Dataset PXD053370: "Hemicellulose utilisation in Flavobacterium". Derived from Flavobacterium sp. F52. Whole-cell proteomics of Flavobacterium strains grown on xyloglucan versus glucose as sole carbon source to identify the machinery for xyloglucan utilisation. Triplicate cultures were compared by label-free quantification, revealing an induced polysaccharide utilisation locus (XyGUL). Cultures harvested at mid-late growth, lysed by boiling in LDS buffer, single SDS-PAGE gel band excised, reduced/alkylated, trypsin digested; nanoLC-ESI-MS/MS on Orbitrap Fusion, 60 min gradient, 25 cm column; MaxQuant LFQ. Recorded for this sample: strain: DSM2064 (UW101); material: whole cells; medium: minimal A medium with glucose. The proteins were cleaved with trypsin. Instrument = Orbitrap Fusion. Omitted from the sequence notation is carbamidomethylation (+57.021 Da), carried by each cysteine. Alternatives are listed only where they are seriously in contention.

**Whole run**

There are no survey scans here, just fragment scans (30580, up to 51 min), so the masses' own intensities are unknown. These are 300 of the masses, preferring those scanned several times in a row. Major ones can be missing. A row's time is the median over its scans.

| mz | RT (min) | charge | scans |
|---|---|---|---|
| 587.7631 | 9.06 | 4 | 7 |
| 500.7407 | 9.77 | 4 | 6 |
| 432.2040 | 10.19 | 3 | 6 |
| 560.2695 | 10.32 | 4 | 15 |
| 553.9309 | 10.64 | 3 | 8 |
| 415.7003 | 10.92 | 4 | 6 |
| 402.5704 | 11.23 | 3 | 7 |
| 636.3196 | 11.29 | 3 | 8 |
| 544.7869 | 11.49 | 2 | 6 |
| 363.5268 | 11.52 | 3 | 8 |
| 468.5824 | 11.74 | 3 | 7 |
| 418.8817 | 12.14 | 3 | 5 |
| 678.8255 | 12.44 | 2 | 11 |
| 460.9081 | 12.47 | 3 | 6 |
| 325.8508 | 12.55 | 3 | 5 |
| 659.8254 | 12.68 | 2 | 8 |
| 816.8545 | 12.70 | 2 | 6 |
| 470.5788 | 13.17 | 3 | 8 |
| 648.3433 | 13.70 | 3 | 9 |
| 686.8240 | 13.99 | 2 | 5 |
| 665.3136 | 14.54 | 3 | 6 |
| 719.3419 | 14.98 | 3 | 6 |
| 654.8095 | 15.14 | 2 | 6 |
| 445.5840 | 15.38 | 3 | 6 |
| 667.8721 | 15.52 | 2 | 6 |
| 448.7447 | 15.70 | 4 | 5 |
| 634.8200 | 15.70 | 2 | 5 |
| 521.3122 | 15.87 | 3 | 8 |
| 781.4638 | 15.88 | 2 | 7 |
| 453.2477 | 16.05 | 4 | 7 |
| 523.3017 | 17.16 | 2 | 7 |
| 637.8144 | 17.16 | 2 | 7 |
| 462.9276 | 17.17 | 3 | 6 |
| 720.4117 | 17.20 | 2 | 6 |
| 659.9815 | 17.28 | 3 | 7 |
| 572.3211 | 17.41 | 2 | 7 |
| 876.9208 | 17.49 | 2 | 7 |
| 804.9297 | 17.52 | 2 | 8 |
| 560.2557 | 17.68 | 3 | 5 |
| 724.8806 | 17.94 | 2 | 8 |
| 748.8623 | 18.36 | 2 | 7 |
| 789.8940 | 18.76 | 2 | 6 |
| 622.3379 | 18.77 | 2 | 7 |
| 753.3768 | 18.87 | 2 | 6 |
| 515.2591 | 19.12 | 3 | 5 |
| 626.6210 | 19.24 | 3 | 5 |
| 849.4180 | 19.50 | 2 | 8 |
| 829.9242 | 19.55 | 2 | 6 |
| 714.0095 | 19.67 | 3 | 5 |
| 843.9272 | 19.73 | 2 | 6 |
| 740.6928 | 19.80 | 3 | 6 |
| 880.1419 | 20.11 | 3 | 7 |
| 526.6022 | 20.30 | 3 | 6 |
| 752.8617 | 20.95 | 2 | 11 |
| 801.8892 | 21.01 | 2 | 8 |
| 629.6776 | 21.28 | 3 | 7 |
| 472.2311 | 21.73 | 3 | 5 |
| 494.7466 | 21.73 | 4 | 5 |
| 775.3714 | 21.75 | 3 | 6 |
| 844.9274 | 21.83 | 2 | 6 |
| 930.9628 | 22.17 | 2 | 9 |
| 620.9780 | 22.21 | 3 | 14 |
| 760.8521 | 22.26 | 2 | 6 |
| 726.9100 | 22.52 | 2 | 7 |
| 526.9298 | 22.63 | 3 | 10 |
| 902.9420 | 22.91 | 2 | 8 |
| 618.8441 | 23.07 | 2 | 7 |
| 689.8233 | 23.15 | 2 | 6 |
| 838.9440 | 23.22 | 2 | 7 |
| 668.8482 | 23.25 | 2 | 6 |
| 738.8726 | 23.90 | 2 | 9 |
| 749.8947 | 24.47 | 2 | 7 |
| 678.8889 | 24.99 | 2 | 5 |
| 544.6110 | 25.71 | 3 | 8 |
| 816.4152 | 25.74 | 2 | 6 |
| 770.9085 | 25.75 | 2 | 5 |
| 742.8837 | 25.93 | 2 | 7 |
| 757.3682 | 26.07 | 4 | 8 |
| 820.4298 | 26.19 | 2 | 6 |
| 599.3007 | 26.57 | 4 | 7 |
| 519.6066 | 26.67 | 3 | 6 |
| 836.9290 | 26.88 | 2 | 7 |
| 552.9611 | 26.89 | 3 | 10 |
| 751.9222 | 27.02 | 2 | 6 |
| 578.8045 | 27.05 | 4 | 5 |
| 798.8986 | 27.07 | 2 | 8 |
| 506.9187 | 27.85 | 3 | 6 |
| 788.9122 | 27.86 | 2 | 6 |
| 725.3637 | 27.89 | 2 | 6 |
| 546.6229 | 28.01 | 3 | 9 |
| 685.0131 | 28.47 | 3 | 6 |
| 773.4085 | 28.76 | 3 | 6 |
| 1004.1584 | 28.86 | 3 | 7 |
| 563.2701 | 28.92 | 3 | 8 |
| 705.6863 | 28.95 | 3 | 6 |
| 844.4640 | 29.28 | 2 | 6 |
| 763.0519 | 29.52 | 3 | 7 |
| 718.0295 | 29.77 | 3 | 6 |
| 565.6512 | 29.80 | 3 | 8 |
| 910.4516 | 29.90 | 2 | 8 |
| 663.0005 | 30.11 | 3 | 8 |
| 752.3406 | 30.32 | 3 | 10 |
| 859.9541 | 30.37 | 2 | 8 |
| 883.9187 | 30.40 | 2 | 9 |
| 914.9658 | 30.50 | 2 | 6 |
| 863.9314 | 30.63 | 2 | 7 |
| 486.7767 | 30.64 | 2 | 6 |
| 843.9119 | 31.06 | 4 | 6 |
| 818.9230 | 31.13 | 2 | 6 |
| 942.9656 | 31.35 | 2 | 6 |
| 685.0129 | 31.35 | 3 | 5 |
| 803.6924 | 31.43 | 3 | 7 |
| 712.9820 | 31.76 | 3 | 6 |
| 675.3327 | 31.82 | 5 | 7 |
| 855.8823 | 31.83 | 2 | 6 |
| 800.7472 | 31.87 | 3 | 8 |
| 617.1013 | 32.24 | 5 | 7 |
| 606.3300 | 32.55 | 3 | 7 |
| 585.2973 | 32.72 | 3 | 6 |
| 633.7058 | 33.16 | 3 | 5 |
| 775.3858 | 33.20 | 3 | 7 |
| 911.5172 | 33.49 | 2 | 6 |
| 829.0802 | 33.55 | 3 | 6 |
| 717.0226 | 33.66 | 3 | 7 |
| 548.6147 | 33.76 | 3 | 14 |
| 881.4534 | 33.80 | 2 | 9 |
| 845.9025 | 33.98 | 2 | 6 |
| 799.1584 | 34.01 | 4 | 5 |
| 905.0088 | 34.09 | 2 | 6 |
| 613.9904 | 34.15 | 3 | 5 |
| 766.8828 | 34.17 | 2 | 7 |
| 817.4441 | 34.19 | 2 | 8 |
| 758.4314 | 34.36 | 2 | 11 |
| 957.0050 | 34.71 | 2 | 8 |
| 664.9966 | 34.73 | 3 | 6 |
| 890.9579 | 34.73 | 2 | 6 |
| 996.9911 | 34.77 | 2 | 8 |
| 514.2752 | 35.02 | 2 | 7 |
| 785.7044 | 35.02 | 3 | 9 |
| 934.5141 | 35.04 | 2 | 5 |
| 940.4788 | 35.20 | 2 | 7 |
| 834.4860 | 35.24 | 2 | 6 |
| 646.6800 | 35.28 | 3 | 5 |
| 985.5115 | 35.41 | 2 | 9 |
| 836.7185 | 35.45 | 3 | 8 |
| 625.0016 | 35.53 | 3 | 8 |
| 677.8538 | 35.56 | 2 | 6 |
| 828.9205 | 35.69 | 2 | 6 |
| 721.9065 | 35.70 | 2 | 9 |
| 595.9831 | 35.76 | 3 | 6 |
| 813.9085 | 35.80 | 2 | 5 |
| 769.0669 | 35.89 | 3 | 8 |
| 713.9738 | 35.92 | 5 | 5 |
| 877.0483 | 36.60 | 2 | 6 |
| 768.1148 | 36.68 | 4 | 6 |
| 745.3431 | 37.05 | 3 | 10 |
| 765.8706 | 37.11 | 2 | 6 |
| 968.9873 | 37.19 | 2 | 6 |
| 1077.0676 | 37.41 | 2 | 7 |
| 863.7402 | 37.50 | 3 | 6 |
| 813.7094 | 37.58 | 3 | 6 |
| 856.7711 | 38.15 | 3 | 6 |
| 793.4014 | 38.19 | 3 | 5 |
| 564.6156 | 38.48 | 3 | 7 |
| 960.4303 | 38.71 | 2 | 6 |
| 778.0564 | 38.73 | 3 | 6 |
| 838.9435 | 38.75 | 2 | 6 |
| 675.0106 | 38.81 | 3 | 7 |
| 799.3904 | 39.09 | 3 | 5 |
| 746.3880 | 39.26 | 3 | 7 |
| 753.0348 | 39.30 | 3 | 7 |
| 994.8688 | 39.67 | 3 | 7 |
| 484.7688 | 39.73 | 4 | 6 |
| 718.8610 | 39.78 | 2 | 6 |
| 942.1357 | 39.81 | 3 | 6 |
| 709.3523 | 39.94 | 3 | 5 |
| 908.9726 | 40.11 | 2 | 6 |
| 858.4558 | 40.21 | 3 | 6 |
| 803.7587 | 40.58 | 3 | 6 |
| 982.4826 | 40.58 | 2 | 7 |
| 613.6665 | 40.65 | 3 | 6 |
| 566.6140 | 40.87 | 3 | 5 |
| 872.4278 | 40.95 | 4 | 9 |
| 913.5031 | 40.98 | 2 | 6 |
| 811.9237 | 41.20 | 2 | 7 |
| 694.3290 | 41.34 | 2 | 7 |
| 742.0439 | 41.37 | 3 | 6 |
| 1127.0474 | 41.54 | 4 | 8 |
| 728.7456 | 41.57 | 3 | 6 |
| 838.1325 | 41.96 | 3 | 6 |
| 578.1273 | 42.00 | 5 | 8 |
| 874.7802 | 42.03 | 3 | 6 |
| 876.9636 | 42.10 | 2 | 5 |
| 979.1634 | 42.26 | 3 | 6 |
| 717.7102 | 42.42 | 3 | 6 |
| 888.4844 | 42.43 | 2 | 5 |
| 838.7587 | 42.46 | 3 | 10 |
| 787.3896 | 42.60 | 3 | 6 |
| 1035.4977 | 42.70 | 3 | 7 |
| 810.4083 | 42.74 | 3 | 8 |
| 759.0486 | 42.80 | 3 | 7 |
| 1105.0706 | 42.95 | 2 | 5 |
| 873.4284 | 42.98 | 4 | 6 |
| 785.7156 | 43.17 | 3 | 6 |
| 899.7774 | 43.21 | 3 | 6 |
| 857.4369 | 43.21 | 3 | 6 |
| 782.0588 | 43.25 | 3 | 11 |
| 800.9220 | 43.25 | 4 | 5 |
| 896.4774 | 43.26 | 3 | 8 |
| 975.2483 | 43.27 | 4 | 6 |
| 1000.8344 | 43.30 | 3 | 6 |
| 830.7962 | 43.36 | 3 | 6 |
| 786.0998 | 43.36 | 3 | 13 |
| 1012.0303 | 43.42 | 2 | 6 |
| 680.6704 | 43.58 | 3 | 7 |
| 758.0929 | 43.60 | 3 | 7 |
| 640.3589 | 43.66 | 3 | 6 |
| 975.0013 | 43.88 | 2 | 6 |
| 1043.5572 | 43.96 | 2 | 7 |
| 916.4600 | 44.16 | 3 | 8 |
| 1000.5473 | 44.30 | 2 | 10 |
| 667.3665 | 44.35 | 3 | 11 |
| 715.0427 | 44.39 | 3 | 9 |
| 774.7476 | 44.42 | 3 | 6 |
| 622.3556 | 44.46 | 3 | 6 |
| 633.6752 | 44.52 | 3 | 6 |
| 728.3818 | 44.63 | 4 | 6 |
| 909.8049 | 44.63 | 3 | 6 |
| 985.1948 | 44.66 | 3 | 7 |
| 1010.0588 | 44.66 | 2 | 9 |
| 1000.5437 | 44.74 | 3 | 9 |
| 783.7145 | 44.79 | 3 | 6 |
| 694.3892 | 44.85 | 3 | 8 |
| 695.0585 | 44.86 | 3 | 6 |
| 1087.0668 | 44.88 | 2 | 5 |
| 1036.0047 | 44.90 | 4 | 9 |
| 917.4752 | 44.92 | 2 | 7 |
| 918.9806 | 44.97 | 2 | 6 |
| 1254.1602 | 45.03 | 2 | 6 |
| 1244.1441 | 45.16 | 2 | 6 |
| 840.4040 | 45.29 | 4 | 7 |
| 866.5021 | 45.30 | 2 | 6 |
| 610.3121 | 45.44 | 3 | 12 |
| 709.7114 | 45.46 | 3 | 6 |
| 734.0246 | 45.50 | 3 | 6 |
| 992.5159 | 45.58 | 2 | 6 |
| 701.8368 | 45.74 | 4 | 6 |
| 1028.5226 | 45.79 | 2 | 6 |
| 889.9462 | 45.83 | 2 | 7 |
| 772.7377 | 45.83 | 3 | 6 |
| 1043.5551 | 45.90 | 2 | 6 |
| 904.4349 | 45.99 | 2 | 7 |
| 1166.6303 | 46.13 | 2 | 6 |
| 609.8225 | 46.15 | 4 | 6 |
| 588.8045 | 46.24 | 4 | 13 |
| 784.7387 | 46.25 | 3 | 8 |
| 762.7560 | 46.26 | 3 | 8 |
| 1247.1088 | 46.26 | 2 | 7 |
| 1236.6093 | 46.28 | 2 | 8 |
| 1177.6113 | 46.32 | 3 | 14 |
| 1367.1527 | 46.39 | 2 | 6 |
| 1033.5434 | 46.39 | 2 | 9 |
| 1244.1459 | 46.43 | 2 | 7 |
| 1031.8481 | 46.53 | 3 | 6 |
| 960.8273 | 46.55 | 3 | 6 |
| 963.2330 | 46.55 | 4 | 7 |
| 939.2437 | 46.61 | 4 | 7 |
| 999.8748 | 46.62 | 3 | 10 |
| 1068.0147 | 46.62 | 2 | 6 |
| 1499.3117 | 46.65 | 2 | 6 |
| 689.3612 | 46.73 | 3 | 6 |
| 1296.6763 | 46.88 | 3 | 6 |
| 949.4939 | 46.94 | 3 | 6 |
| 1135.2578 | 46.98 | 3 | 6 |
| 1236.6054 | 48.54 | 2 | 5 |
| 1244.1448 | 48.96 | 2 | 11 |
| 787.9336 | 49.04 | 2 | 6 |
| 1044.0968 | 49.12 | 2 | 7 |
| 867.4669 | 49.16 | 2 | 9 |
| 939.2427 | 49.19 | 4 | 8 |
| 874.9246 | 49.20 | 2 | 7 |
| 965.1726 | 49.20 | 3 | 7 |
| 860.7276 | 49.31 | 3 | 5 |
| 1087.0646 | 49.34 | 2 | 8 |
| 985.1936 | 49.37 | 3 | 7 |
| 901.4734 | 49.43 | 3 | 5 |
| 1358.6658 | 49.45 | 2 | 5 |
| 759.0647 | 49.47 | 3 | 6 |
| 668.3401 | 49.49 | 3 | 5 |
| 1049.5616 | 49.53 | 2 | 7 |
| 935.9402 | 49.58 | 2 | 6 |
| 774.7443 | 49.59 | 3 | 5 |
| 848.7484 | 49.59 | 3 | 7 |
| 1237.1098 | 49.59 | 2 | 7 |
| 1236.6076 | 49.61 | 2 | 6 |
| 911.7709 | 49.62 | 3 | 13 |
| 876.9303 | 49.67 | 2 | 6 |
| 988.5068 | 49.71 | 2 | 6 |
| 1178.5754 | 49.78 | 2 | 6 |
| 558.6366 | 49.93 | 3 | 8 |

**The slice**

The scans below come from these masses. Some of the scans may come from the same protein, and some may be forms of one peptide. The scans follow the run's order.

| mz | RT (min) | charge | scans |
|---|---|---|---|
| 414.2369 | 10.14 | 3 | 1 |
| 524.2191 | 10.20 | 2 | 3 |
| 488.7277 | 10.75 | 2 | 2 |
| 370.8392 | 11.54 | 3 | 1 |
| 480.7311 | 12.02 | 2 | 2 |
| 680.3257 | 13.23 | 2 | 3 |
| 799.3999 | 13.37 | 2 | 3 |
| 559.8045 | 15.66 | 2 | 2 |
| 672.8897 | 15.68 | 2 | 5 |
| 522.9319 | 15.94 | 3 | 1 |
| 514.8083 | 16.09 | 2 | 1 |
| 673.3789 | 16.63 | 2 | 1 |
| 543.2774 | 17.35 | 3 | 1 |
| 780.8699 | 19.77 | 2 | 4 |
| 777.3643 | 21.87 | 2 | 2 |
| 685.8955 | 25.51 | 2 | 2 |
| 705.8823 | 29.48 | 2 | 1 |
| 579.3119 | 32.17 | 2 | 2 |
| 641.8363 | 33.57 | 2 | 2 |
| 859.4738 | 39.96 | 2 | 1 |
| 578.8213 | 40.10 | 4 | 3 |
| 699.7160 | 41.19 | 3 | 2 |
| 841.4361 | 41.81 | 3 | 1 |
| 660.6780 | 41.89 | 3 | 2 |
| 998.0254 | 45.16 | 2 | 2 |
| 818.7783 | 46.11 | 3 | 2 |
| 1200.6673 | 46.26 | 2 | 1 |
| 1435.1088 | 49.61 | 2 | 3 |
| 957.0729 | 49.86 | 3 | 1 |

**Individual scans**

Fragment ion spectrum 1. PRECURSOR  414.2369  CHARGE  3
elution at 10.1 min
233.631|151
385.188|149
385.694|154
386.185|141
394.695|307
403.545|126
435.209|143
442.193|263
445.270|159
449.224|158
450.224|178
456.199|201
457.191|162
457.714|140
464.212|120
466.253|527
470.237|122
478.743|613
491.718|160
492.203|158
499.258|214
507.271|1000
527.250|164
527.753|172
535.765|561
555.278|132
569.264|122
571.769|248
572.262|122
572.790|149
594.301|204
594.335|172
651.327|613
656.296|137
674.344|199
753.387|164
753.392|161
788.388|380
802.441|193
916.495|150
Possible identities: {"KVPNKNDALNK": "99%"}
Explained peaks: 674.344 y(6); 802.441 y(7); 507.271 y(9)++; 569.264 int(PNKND)

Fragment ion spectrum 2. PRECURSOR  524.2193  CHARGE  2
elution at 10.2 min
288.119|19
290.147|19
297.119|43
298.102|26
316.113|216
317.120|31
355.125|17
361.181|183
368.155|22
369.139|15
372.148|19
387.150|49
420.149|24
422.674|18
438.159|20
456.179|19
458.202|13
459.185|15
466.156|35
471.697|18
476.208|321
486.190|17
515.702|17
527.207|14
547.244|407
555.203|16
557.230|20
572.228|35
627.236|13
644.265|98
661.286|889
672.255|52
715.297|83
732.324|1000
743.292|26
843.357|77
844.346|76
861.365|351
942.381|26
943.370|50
Possible identities: {"DAEANADADR": "99%"}
Explained peaks: 290.147 y(2); 361.181 y(3); 476.208 y(4); 547.244 y(5); 661.286 y(6); 732.324 y(7); 861.365 y(8); 316.113 b(3); 387.150 b(4); 572.228 b(6); 458.202 y(4)-H2O; 459.185 y(4)-NH3; 644.265 y(6)-NH3; 715.297 y(7)-NH3; 843.357 y(8)-H2O; 844.346 y(8)-NH3; 422.674 y(8)-NH3++; 298.102 b(3)-H2O; 369.139 b(4)-H2O; 555.203 b(6)-NH3; 288.119 a(3); 515.702 parent-NH3++; 372.148 int(ANAD)

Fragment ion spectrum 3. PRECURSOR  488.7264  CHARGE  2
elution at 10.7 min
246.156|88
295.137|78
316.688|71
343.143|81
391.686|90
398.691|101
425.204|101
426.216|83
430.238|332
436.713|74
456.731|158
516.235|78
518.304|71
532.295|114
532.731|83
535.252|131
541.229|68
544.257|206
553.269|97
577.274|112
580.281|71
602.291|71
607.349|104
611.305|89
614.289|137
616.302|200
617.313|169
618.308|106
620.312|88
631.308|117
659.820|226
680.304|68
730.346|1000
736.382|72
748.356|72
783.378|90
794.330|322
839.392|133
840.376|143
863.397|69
Possible identities: {"M(ox)VNADSPAR": "99%"}
Explained peaks: 246.156 y(2); 430.238 y(4); 616.302 y(6); 730.346 y(7); 343.143 b(3)-H2O; 456.731 parent-CH4SO++

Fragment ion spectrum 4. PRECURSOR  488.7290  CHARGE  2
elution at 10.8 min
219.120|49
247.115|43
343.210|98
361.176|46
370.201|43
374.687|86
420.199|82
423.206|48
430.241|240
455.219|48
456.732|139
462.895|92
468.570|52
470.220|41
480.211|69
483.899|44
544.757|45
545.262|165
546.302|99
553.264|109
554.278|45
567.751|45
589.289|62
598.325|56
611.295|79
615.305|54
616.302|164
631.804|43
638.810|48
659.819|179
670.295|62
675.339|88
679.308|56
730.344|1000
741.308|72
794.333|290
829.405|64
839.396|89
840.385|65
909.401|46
Same precursor as scan 3 and at about the same time. Shared peaks include that scan's y(4), y(6) and y(7).
Possible identities: {"M(ox)VNADSPAR": "99%"}
Explained peaks: 343.210 y(3); 430.241 y(4); 545.262 y(5); 616.302 y(6); 730.344 y(7); 829.405 y(8); 247.115 b(2); 219.120 a(2); 480.211 parent-NH3++

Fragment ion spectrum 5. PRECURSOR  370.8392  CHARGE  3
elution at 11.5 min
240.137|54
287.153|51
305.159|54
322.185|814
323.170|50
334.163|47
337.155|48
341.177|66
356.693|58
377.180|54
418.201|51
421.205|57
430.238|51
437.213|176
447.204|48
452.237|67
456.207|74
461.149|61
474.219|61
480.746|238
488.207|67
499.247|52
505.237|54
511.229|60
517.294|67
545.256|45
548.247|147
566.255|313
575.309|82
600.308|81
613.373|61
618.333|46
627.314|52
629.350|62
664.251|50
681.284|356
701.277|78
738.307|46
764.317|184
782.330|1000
Possible identities: {"AEKTDEDFR": "99%"}
Explained peaks: 322.185 y(2); 437.213 y(3); 566.255 y(4); 681.284 y(5); 782.330 y(6); 545.256 b(5); 305.159 y(2)-NH3; 548.247 y(4)-H2O; 664.251 y(5)-NH3; 764.317 y(6)-H2O; 447.204 y(7)-NH3++; 511.229 y(8)-H2O++; 461.149 int(TDED); 474.219 int(EKTD)

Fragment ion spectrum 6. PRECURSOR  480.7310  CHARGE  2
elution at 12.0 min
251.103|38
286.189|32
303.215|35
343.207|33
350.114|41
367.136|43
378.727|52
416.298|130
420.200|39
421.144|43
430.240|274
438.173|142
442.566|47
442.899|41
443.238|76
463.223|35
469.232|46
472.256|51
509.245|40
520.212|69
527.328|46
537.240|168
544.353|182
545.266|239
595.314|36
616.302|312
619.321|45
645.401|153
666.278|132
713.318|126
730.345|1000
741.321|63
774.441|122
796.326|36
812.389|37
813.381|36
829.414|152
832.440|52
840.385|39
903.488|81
Relative to scan 3, this peptide measures about 15.99 Da lighter. The peaks in common include scan 3's y(4), y(6) and y(7).
Possible identities: {"MVNADSPAR": "99%"}
Explained peaks: 343.207 y(3); 430.240 y(4); 545.266 y(5); 616.302 y(6); 730.345 y(7); 829.414 y(8); 713.318 y(7)-NH3; 812.389 y(8)-NH3
Probable co-eluting peptide: NHDAVEETQLKR, 3+, precursor 480.58. Ions: 303.215 y(2); 367.136 b(3); 416.298 y(3); 438.173 b(4); 537.240 b(5); 544.353 y(4); 645.401 y(5); 666.278 b(6); 774.441 y(6); 903.488 y(7)

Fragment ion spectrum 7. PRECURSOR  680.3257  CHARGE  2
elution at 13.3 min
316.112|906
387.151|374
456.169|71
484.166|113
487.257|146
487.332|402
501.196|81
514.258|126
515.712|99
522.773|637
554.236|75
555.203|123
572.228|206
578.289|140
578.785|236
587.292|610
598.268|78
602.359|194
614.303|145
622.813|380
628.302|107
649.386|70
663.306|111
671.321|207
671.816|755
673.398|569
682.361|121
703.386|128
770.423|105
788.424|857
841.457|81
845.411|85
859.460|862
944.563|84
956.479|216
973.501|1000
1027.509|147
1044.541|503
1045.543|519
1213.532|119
Compared with scan 2, this peptide measures about 312.21 Da heavier. Recurring here: scan 2's b(3), b(4) and b(6). Moved by the same mass: that scan's y(2) to 602.359 (y(5) here), y(3) to 673.398 (y(6) here), y(4) to 788.424 (y(7) here), y(5) to 859.460 (y(8) here), y(6) to 973.501 (y(9) here).
Possible identities: {"DAEANADADRIAK": "99%"}
Explained peaks: 487.332 y(4); 602.359 y(5); 673.398 y(6); 788.424 y(7); 859.460 y(8); 973.501 y(9); 487.257 y(9)++; 1044.541 y(10); 522.773 y(10)++; 587.292 y(11)++; 622.813 y(12)++; 316.112 b(3); 387.151 b(4); 501.196 b(5); 572.228 b(6); 1213.532 b(12); 841.457 y(8)-H2O; 956.479 y(9)-NH3; 1027.509 y(10)-NH3; 514.258 y(10)-NH3++; 578.289 y(11)-H2O++; 578.785 y(11)-NH3++; 614.303 y(12)-NH3++; 484.166 b(5)-NH3; 555.203 b(6)-NH3; 598.268 b(12)-H2O++; 671.321 parent-H2O++; 671.816 parent-NH3++; 1045.543 y(10) isotope

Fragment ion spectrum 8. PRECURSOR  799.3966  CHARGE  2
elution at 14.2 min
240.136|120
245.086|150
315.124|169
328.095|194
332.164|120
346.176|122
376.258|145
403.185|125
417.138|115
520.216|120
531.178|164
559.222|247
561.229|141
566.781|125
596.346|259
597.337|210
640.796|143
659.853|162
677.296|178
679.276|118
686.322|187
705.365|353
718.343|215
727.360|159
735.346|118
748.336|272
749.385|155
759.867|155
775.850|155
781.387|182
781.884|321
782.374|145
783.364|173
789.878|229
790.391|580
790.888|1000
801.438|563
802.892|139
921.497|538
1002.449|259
Possible identities: {"GMGSSEKPLDGYTKK": "90%"}
Explained peaks: 376.258 y(3); 596.346 y(5); 921.497 y(8); 705.365 y(13)++; 677.296 b(7); 1002.449 b(10); 531.178 b(6)-H2O; 790.391 parent-H2O++; 790.888 parent-NH3++

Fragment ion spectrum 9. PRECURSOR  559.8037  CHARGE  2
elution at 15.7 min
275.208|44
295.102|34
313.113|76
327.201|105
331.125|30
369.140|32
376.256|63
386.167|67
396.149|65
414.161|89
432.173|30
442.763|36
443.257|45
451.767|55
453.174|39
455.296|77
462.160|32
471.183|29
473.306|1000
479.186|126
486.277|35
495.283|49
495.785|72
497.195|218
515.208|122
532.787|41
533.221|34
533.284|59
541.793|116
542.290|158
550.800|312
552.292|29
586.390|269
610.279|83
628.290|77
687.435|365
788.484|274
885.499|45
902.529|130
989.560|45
Possible identities: {"ESNTTIPTKK": "99%"}
Explained peaks: 275.208 y(2); 376.256 y(3); 473.306 y(4); 586.390 y(5); 687.435 y(6); 788.484 y(7); 902.529 y(8); 451.767 y(8)++; 989.560 y(9); 495.283 y(9)++; 331.125 b(3); 432.173 b(4); 533.221 b(5); 455.296 y(4)-H2O; 885.499 y(8)-NH3; 442.763 y(8)-H2O++; 443.257 y(8)-NH3++; 486.277 y(9)-H2O++; 313.113 b(3)-H2O; 414.161 b(4)-H2O; 515.208 b(5)-H2O; 628.290 b(6)-H2O; 550.800 parent-H2O++; 327.201 int(PTK)

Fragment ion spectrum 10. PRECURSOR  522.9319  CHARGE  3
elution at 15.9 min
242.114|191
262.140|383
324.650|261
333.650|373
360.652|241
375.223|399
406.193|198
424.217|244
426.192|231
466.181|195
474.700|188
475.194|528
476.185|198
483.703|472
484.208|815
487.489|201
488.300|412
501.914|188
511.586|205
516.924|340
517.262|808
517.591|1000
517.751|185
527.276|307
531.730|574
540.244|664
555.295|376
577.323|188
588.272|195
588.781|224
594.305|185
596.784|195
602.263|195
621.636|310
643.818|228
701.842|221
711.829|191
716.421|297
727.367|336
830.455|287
Possible identities: {"ERHQDANDIIIDK": "99%"}
Explained peaks: 262.140 y(2); 375.223 y(3); 488.300 y(4); 716.421 y(6); 830.455 y(7); 333.650 b(5)++; 426.192 b(7)++; 483.703 b(8)++; 540.244 b(9)++; 596.784 b(10)++; 324.650 b(5)-H2O++; 360.652 b(6)-NH3++; 474.700 b(8)-H2O++; 475.194 b(8)-NH3++; 531.730 b(9)-NH3++; 588.272 b(10)-NH3++; 701.842 b(12)-H2O++; 516.924 parent-H2O+++; 517.262 parent-NH3+++

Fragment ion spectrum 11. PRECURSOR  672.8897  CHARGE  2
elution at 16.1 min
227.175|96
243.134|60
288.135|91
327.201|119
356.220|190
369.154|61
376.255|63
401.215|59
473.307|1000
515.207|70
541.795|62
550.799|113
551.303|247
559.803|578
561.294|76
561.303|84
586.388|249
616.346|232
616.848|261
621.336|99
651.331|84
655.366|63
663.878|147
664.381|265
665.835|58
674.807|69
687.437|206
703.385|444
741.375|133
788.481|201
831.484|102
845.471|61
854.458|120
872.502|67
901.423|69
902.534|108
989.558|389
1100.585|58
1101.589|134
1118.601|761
Compared with scan 9, the neutral mass is about 226.17 Da heavier. Shared peaks include scan 9's y(3), y(4), y(5), y(6), y(7), y(8) and y(9).
Possible identities: {"LIESNTTIPTKK": "99%"}
Explained peaks: 376.255 y(3); 473.307 y(4); 586.388 y(5); 687.437 y(6); 788.481 y(7); 902.534 y(8); 989.558 y(9); 1118.601 y(10); 559.803 y(10)++; 616.346 y(11)++; 227.175 b(2); 356.220 b(3); 1100.585 y(10)-H2O; 1101.589 y(10)-NH3; 550.799 y(10)-H2O++; 741.375 b(7)-H2O; 854.458 b(8)-H2O; 663.878 parent-H2O++; 664.381 parent-NH3++; 243.134 int(IE); 327.201 int(PTK); 616.848 y(11)++ isotope

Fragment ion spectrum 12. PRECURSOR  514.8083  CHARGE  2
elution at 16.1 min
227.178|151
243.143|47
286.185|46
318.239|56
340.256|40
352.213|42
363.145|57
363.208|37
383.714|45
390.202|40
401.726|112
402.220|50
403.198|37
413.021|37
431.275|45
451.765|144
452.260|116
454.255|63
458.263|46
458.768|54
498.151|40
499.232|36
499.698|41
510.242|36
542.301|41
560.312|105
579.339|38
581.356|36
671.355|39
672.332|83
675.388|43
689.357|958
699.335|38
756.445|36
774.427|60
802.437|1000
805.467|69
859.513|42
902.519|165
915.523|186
Possible identities: {"LLLEEQKR": "99%"}
Explained peaks: 431.275 y(3); 560.312 y(4); 689.357 y(5); 802.437 y(6); 401.726 y(6)++; 915.523 y(7); 458.263 y(7)++; 227.178 b(2); 340.256 b(3); 286.185 y(2)-NH3; 542.301 y(4)-H2O; 671.355 y(5)-H2O; 672.332 y(5)-NH3; 458.768 y(7)++ isotope

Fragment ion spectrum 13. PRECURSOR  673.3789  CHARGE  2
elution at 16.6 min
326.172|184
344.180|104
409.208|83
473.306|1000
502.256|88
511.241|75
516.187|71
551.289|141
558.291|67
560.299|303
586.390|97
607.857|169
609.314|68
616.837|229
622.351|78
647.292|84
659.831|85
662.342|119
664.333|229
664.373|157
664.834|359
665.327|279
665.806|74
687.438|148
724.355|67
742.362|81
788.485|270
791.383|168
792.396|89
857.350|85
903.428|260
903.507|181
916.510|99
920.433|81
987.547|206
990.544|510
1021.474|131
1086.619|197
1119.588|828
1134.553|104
Compared with scan 11, the neutral mass is about 0.98 Da heavier. Shared peaks include that scan's y(4), y(5), y(6) and y(7). Moved by the same mass, divided by the ion's charge: scan 11's y(8) to 903.507, y(9) to 990.544, y(10) to 1119.588, y(10)++ to 560.299, y(11)++ to 616.837.
Possible identities: {"LIESN(deam)TTIPTKK": "99%"}
Explained peaks: 473.306 y(4); 586.390 y(5); 687.438 y(6); 788.485 y(7); 903.507 y(8); 990.544 y(9); 1119.588 y(10); 560.299 y(10)++; 616.837 y(11)++; 551.289 y(10)-H2O++; 742.362 b(7)-H2O; 664.373 parent-H2O++

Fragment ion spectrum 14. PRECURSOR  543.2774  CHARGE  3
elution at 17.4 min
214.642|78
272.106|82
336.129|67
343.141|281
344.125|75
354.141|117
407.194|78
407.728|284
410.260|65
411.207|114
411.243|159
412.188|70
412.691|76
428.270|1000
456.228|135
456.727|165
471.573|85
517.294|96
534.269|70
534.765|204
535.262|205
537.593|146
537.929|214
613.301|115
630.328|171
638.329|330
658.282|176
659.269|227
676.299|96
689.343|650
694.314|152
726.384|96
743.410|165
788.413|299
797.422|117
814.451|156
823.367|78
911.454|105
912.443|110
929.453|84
Possible identities: {"ESHPDKFVGNEAGLK": "60%"}
Explained peaks: 517.294 y(5); 354.141 b(3); 694.314 b(6); 336.129 b(3)-H2O; 676.299 b(6)-H2O; 823.367 b(7)-H2O; 412.188 b(7)-H2O++; 537.593 parent-NH3+++; 537.929 parent-NH3+++ isotope

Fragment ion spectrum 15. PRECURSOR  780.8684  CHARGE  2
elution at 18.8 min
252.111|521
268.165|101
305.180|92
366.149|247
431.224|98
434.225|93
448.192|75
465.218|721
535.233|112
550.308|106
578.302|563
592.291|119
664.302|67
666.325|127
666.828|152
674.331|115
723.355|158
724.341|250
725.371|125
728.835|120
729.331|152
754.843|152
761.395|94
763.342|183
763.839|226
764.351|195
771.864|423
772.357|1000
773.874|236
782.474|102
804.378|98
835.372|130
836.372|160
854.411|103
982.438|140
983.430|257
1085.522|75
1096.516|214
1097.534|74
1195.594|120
Possible identities: {"NHNVIFENSAEASK selected as M+1": "90%"}
Explained peaks: 305.180 y(3); 434.225 y(4); 592.291 y(6); 835.372 y(8); 982.438 y(9); 723.355 y(13)++; 252.111 b(2); 366.149 b(3); 465.218 b(4); 578.302 b(5); 725.371 b(6); 854.411 b(7); 448.192 b(4)-NH3; 550.308 a(5); 771.864 parent-NH3++; 836.372 y(8) isotope

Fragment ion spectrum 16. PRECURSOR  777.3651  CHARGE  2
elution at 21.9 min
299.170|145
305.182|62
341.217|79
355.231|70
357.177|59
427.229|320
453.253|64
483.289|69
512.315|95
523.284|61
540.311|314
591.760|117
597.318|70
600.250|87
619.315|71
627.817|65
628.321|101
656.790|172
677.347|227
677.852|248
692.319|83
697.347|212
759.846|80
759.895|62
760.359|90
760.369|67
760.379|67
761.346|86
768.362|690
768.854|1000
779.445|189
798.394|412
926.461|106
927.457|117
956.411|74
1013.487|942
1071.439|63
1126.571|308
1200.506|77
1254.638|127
Possible identities: {"QLLQDDEDMYKR": "90%"}
Explained peaks: 597.318 y(4); 956.411 y(7); 1071.439 y(8); 600.250 y(9)++; 656.790 y(10)++; 355.231 b(3); 483.289 b(4); 768.362 parent-H2O++; 768.854 parent-NH3++; 357.177 int(LQD)

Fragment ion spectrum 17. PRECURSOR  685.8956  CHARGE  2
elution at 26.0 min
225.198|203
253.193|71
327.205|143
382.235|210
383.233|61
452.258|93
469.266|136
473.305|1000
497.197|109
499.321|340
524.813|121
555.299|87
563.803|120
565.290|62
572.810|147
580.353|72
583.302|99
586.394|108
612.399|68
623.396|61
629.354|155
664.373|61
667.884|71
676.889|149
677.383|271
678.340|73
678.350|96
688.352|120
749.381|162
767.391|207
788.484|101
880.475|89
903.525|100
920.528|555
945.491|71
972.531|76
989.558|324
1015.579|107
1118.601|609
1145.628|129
Against scan 11, the neutral mass is about 26.01 Da heavier. The peaks in common include that scan's y(4), y(5), y(7), y(9) and y(10). Moved by the same mass: scan 11's b(2) to 253.193, b(3) to 382.235.
Possible identities: {"(+26)-LIESNTTIPTKK": "60%"}
Explained peaks: 473.305 y(4); 586.394 y(5); 788.484 y(7); 989.558 y(9); 1118.601 y(10); 253.193 b(2); 382.235 b(3); 469.266 b(4); 583.302 b(5); 972.531 y(9)-NH3; 565.290 b(5)-H2O; 767.391 b(7)-H2O; 880.475 b(8)-H2O; 225.198 a(2); 676.889 parent-H2O++; 677.383 parent-NH3++

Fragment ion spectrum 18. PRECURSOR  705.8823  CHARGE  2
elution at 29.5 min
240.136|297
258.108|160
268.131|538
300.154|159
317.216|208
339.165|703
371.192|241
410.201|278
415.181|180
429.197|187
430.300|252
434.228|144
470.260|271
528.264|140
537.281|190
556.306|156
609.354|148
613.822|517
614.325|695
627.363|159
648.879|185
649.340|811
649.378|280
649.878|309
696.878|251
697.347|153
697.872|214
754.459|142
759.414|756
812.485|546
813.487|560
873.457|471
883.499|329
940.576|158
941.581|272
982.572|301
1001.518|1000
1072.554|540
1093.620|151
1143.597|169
Possible identities: {"IADEVEKFFGKK": "99%"}
Explained peaks: 754.459 y(6); 883.499 y(7); 982.572 y(8); 556.306 y(9)++; 613.822 y(10)++; 649.340 y(11)++; 300.154 b(3); 429.197 b(4); 528.264 b(5); 696.878 parent-H2O++; 415.181 int(ADEV); 614.325 y(10)++ isotope
Probable co-eluting peptide: IGAEVKPGDILIGK, 2+, precursor 705.42. Ions: 317.216 y(3); 371.192 b(4); 430.300 y(4); 470.260 b(5); 812.485 y(8); 940.576 y(9); 1093.620 b(11)

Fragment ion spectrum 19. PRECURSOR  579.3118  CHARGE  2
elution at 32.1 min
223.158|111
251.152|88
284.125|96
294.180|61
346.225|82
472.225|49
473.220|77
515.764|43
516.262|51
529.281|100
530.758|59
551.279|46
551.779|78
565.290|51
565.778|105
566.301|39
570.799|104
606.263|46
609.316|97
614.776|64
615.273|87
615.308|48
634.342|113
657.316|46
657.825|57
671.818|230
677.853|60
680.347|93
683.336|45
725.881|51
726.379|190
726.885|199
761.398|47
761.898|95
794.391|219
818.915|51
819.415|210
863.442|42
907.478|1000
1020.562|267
Possible identities: {"HILNAFTWR": "99%"}
Explained peaks: 609.316 y(4); 680.347 y(5); 794.391 y(6); 907.478 y(7); 1020.562 y(8); 251.152 b(2); 346.225 b(3)-H2O; 223.158 a(2); 570.799 parent-NH3++

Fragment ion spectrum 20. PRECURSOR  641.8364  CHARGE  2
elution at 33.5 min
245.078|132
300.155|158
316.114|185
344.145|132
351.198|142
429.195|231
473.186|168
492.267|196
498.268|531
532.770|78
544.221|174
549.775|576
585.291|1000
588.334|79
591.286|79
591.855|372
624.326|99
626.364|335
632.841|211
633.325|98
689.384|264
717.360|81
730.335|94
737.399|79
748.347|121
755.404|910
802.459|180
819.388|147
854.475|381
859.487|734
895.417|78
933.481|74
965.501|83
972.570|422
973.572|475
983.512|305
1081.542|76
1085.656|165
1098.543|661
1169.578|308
Compared with scan 18, this peptide measures about 128.09 Da lighter. Recurring here: that scan's b(3) and b(4). Moved by the same mass, divided by the ion's charge: that scan's y(6) to 626.364 (y(5) here), y(7) to 755.404 (y(6) here), y(8) to 854.475 (y(7) here), y(9)++ to 492.267 (y(8)++ here), y(10)++ to 549.775 (y(9)++ here).
Possible identities: {"IADEVEKFFGK": "99%"}
Explained peaks: 351.198 y(3); 498.268 y(4); 626.364 y(5); 755.404 y(6); 854.475 y(7); 983.512 y(8); 492.267 y(8)++; 1098.543 y(9); 549.775 y(9)++; 1169.578 y(10); 585.291 y(10)++; 300.155 b(3); 429.195 b(4); 737.399 y(6)-H2O; 965.501 y(8)-H2O; 633.325 parent-NH3++; 245.078 int(DE); 316.114 int(ADE); 344.145 int(DEV); 473.186 int(DEVE)
Probable co-eluting peptide: VPIIGLTATATPK, 2+, precursor 641.39. Ions: 588.334 y(6); 689.384 y(7); 802.459 y(8); 859.487 y(9); 972.570 y(10); 1085.656 y(11)

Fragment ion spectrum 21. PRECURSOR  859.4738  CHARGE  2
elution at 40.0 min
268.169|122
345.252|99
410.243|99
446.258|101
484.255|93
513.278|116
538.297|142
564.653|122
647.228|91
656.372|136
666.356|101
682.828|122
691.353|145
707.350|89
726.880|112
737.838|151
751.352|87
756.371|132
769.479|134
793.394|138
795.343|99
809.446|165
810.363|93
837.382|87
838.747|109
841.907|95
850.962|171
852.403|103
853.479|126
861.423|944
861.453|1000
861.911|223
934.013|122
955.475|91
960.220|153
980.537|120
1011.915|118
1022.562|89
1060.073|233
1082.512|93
Possible identities: {"RTTPSIIAFVEGGEIK": "60%"}
Explained peaks: 446.258 y(4); 656.372 b(6); 861.423 y(8)-NH3; 850.962 parent-NH3++

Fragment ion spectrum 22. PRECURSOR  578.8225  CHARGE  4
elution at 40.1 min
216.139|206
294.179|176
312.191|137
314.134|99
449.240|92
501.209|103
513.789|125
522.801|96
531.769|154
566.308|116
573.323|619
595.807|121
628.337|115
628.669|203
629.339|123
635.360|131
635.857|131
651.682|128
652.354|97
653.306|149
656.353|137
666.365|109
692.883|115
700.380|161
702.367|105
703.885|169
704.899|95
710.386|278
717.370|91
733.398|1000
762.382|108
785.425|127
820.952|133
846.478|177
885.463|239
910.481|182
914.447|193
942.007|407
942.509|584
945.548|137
Possible identities: {"SKTIIEAYHFLVSIHPDTIK": "99%"}
Explained peaks: 573.323 y(5); 710.386 y(6); 635.360 y(11)++; 703.885 y(12)++; 785.425 y(13)++; 820.952 y(14)++; 885.463 y(15)++; 942.007 y(16)++; 628.337 y(16)+++; 595.807 b(10)++; 652.354 b(11)++; 692.883 b(12)-H2O++; 910.481 b(16)-NH3++; 314.134 int(PDT); 501.209 int(EAYH); 628.669 y(16)+++ isotope; 635.857 y(11)++ isotope; 942.509 y(16)++ isotope

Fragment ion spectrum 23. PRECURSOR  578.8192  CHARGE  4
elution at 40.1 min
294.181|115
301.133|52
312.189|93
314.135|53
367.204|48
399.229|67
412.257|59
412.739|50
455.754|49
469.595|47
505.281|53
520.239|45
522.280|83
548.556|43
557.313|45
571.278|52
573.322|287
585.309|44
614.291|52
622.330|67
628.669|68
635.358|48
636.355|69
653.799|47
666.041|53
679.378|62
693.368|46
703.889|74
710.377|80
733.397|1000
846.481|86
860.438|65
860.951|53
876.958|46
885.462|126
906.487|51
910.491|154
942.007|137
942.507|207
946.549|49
Same precursor as scan 22 and at about the same time. Recurring here: scan 22's y(5), y(6), y(11)++, y(12)++, y(15)++ and y(16)++.
Possible identities: {"SKTIIEAYHFLVSIHPDTIK": "90%"}
Explained peaks: 573.322 y(5); 710.377 y(6); 910.491 y(8); 455.754 y(8)++; 505.281 y(9)++; 635.358 y(11)++; 703.889 y(12)++; 469.595 y(12)+++; 885.462 y(15)++; 942.007 y(16)++; 666.041 y(17)+++; 906.487 b(8); 522.280 b(9)++; 693.368 y(6)-NH3; 876.958 y(15)-NH3++; 412.257 b(4)-H2O; 314.135 int(PDT); 942.507 y(16)++ isotope

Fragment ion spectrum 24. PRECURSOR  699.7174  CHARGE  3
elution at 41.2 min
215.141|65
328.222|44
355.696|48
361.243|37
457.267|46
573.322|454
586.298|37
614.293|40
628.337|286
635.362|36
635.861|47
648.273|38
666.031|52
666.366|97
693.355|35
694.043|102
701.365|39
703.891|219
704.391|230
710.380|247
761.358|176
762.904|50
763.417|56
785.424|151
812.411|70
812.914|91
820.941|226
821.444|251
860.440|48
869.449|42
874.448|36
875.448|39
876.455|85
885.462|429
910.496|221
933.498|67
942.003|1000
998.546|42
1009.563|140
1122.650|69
Compared with scan 23, this peptide measures about 215.12 Da lighter. The peaks in common include scan 23's y(5), y(6), y(8), y(11)++, y(12)++, y(15)++, y(16)++ and y(17)+++.
Possible identities: {"TIIEAYHFLVSIHPDTIK": "99%"}
Explained peaks: 361.243 y(3); 573.322 y(5); 710.380 y(6); 355.696 y(6)++; 910.496 y(8); 1009.563 y(9); 1122.650 y(10); 635.362 y(11)++; 703.891 y(12)++; 785.424 y(13)++; 820.941 y(14)++; 885.462 y(15)++; 942.003 y(16)++; 628.337 y(16)+++; 998.546 y(17)++; 666.031 y(17)+++; 215.141 b(2); 328.222 b(3); 457.267 b(4); 762.904 b(13)++; 693.355 y(6)-NH3; 876.455 y(15)-H2O++; 933.498 y(16)-NH3++; 694.043 parent-NH3+++; 635.861 y(11)++ isotope; 666.366 y(17)+++ isotope; 704.391 y(12)++ isotope; 821.444 y(14)++ isotope

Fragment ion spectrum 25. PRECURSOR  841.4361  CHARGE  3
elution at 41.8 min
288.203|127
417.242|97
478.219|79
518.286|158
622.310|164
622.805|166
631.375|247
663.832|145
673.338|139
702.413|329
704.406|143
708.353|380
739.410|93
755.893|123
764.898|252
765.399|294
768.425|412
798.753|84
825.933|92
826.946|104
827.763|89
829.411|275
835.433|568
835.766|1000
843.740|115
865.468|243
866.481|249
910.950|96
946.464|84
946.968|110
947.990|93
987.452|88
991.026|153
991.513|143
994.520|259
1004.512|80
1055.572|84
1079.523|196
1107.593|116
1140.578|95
Possible identities: {"ELGDKLTDDQKTAIEYALTELR": "99%"}
Explained peaks: 288.203 y(2); 417.242 y(3); 518.286 y(4); 631.375 y(5); 702.413 y(6); 865.468 y(7); 994.520 y(8); 1107.593 y(9); 704.406 y(12)++; 768.425 y(13)++; 825.933 y(14)++; 1140.578 y(20)++; 987.452 b(9); 622.310 b(11)++; 708.353 b(13)++; 764.898 b(14)++; 829.411 b(15)++; 910.950 b(16)++; 946.464 b(17)++; 739.410 b(7)-H2O; 663.832 b(12)-H2O++; 755.893 b(14)-H2O++; 835.433 parent-H2O+++; 835.766 parent-NH3+++; 765.399 b(14)++ isotope; 946.968 b(17)++ isotope

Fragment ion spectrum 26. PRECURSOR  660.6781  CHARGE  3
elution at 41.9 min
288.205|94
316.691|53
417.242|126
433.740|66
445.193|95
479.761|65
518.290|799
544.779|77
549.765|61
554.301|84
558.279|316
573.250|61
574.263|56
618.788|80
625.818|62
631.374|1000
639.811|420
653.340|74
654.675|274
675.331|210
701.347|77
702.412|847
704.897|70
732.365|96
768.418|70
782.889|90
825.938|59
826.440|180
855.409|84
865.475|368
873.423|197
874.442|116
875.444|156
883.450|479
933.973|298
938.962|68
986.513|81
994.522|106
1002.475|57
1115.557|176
Compared with scan 25, the neutral mass is about 542.27 Da lighter. The peaks in common include that scan's y(3), y(4), y(5), y(6), y(7), y(8), y(13)++ and y(14)++. Moved by the same mass, divided by the ion's charge: scan 25's b(15)++ to 558.279 (b(10)++ here), b(16)++ to 639.811 (b(11)++ here), b(17)++ to 675.331 (b(12)++ here).
Possible identities: {"LTDDQKTAIEYALTELR": "99%"}
Explained peaks: 288.205 y(2); 417.242 y(3); 518.290 y(4); 631.374 y(5); 702.412 y(6); 865.475 y(7); 994.522 y(8); 554.301 y(9)++; 768.418 y(13)++; 825.938 y(14)++; 883.450 y(15)++; 933.973 y(16)++; 445.193 b(4); 573.250 b(5); 701.347 b(6); 873.423 b(8); 986.513 b(9); 1115.557 b(10); 558.279 b(10)++; 639.811 b(11)++; 675.331 b(12)++; 874.442 y(15)-H2O++; 855.409 b(8)-H2O; 549.765 b(10)-NH3++; 654.675 parent-H2O+++

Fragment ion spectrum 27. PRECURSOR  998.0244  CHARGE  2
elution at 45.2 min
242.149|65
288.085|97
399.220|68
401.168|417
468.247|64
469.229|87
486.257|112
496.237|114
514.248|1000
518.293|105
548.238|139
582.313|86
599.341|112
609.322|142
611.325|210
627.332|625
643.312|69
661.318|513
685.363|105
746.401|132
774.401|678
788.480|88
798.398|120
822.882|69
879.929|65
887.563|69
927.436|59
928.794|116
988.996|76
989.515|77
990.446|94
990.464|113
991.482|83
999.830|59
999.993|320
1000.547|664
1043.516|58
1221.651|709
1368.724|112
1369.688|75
Possible identities: {"IDGDLIFPPNYFETIIK": "90%"}
Explained peaks: 1221.651 y(10); 611.325 y(10)++; 1368.724 y(11); 401.168 b(4); 514.248 b(5); 627.332 b(6); 774.401 b(7); 496.237 b(5)-H2O; 609.322 b(6)-H2O; 486.257 a(5); 599.341 a(6); 746.401 a(7); 989.515 parent-NH3++; 399.220 int(GDLI)

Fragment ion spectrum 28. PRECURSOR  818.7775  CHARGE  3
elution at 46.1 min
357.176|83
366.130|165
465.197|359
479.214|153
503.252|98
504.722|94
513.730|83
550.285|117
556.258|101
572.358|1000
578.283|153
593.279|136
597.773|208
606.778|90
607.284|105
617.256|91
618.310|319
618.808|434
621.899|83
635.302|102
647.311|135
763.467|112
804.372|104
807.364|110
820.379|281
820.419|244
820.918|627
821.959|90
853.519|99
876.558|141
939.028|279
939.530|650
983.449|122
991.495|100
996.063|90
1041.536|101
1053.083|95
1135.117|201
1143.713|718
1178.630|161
Possible identities: {"VSYDIGNAYQTVPGILLDFLKK": "90%"}
Explained peaks: 763.467 y(6); 876.558 y(7); 1143.713 y(10); 572.358 y(10)++; 621.899 y(11)++; 939.028 y(17)++; 1053.083 y(19)++; 465.197 b(4); 578.283 b(5); 635.302 b(6); 820.379 b(8); 983.449 b(9); 550.285 a(5); 366.130 int(SYD); 479.214 int(SYDI)

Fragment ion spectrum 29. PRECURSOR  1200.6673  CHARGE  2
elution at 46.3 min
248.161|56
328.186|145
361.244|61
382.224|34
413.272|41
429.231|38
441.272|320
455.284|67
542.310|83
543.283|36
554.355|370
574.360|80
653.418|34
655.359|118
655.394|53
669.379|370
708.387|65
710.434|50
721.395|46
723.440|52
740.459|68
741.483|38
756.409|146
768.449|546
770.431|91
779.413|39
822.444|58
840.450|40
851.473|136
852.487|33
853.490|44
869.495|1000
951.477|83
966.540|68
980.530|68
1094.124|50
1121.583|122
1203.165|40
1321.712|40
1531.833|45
Possible identities: {"DVLLLDVTPLSLGIETM(ox)GGVLTK": "99%"}
Explained peaks: 248.161 y(2); 361.244 y(3); 574.360 y(6); 721.395 y(7); 822.444 y(8); 951.477 y(9); 1121.583 y(11); 1321.712 y(13); 1531.833 y(15); 980.530 y(19)++; 328.186 b(3); 441.272 b(4); 554.355 b(5); 669.379 b(6); 768.449 b(7); 869.495 b(8); 966.540 b(9); 851.473 b(8)-H2O; 413.272 a(4); 740.459 a(7); 429.231 int(LDVT); 455.284 int(LLLD)

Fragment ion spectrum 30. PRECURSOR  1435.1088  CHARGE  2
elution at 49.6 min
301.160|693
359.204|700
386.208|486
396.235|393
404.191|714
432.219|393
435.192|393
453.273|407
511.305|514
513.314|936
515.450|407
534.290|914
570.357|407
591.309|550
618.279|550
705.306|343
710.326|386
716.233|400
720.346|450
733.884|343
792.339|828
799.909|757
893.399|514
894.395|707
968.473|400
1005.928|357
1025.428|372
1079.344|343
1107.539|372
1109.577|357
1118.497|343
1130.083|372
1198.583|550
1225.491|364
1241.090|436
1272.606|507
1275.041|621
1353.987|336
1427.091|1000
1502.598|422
Possible identities: {"SYAVIGETMSDNVFDSEMTSSDVDNR": "90%"}
Explained peaks: 404.191 y(3); 618.279 y(5); 705.306 y(6); 792.339 y(7); 893.399 y(8); 1502.598 y(13); 534.290 b(5); 591.309 b(6); 720.346 b(7)

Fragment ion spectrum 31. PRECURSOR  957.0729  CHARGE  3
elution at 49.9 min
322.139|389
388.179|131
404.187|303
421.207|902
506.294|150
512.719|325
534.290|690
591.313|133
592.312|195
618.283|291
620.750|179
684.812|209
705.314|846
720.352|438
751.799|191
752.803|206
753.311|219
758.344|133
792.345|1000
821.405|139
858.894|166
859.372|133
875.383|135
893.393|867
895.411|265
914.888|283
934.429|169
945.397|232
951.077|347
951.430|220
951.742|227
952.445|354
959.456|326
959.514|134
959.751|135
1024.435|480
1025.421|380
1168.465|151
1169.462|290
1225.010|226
Same neutral mass as scan 30, at another charge and at about the same time. Shared peaks include that scan's b(5), b(6), b(7), y(3), y(5), y(6), y(7) and y(8).
Possible identities: {"SYAVIGETMSDNVFDSEMTSSDVDNR": "99%"}
Explained peaks: 404.187 y(3); 618.283 y(5); 705.314 y(6); 792.345 y(7); 893.393 y(8); 1024.435 y(9); 512.719 y(9)++; 620.750 y(11)++; 751.799 y(13)++; 1168.465 y(21)++; 1225.010 y(22)++; 322.139 b(3); 421.207 b(4); 534.290 b(5); 591.313 b(6); 720.352 b(7); 821.405 b(8); 952.445 b(9); 875.383 y(8)-H2O; 934.429 b(9)-H2O; 506.294 a(5); 951.077 parent-H2O+++

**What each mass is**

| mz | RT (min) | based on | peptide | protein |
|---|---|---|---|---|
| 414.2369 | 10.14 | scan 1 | KVPNKNDALNK | - |
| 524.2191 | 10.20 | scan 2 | DAEANADADR | dnaK |
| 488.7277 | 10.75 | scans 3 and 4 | M(ox)VNADSPAR | Molecular chaperone DnaJ (A0A444VX69) |
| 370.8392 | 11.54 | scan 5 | AEKTDEDFR | - |
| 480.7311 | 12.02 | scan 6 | MVNADSPAR | Molecular chaperone DnaJ (A0A444VX69) |
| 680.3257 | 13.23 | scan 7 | DAEANADADRIAK | dnaK |
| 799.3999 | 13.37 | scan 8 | GMGSSEKPLDGYTKK | - |
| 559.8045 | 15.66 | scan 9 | ESNTTIPTKK | dnaK |
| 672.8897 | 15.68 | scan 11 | LIESNTTIPTKK | dnaK |
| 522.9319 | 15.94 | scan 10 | ERHQDANDIIIDK | - |
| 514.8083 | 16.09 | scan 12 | LLLEEQKR | - |
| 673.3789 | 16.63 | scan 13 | LIESN(deam)TTIPTKK | dnaK |
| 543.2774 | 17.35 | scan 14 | ESHPDKFVGNEAGLK (uncertain) | Molecular chaperone DnaJ (A0A444VX69), if the peptide is right |
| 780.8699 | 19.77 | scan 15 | NHNVIFENSAEASK selected as M+1 | - |
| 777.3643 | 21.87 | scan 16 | QLLQDDEDMYKR | - |
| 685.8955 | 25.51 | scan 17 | (+26)-LIESNTTIPTKK (uncertain) | dnaK, if the peptide is right |
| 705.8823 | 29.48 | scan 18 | IADEVEKFFGKK | dnaK |
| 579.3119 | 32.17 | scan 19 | HILNAFTWR | Molecular chaperone DnaJ (A0A444VX69) |
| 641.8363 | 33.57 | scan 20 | IADEVEKFFGK | dnaK |
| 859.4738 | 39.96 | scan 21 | RTTPSIIAFVEGGEIK (uncertain) | dnaK, if the peptide is right |
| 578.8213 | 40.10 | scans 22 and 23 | SKTIIEAYHFLVSIHPDTIK | Molecular chaperone DnaJ (A0A444VX69) |
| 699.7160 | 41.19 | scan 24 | TIIEAYHFLVSIHPDTIK | Molecular chaperone DnaJ (A0A444VX69) |
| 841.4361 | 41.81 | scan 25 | ELGDKLTDDQKTAIEYALTELR | a variant or close relative of dnaK |
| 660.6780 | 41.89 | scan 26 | LTDDQKTAIEYALTELR | a variant or close relative of dnaK |
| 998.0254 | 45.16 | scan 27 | IDGDLIFPPNYFETIIK | Glycosyl transferase family 2 (A0ABY0M3H4) |
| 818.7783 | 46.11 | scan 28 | VSYDIGNAYQTVPGILLDFLKK | - |
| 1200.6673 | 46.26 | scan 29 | DVLLLDVTPLSLGIETM(ox)GGVLTK | dnaK |
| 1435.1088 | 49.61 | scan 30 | SYAVIGETMSDNVFDSEMTSSDVDNR | - |
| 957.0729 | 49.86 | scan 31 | SYAVIGETMSDNVFDSEMTSSDVDNR | - |

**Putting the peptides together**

- Scans 2, 7, 9, 11, 13, 18, 20, 25, 26 and 29: 9 peptides of Chaperone protein DnaK (dnaK, A0A444VTZ9, Flavobacterium anhuiense) or of its close relatives. Scans 17 and 21 may belong here too.
- Scans 3, 4, 6, 19, 22, 23 and 24: 4 peptides of Molecular chaperone DnaJ (NU08_2796, A0A444VX69, Flavobacterium anhuiense). These scans cover residues 52-71, 119-127 and 132-140 of its 146 residues. Scan 14 may belong here too.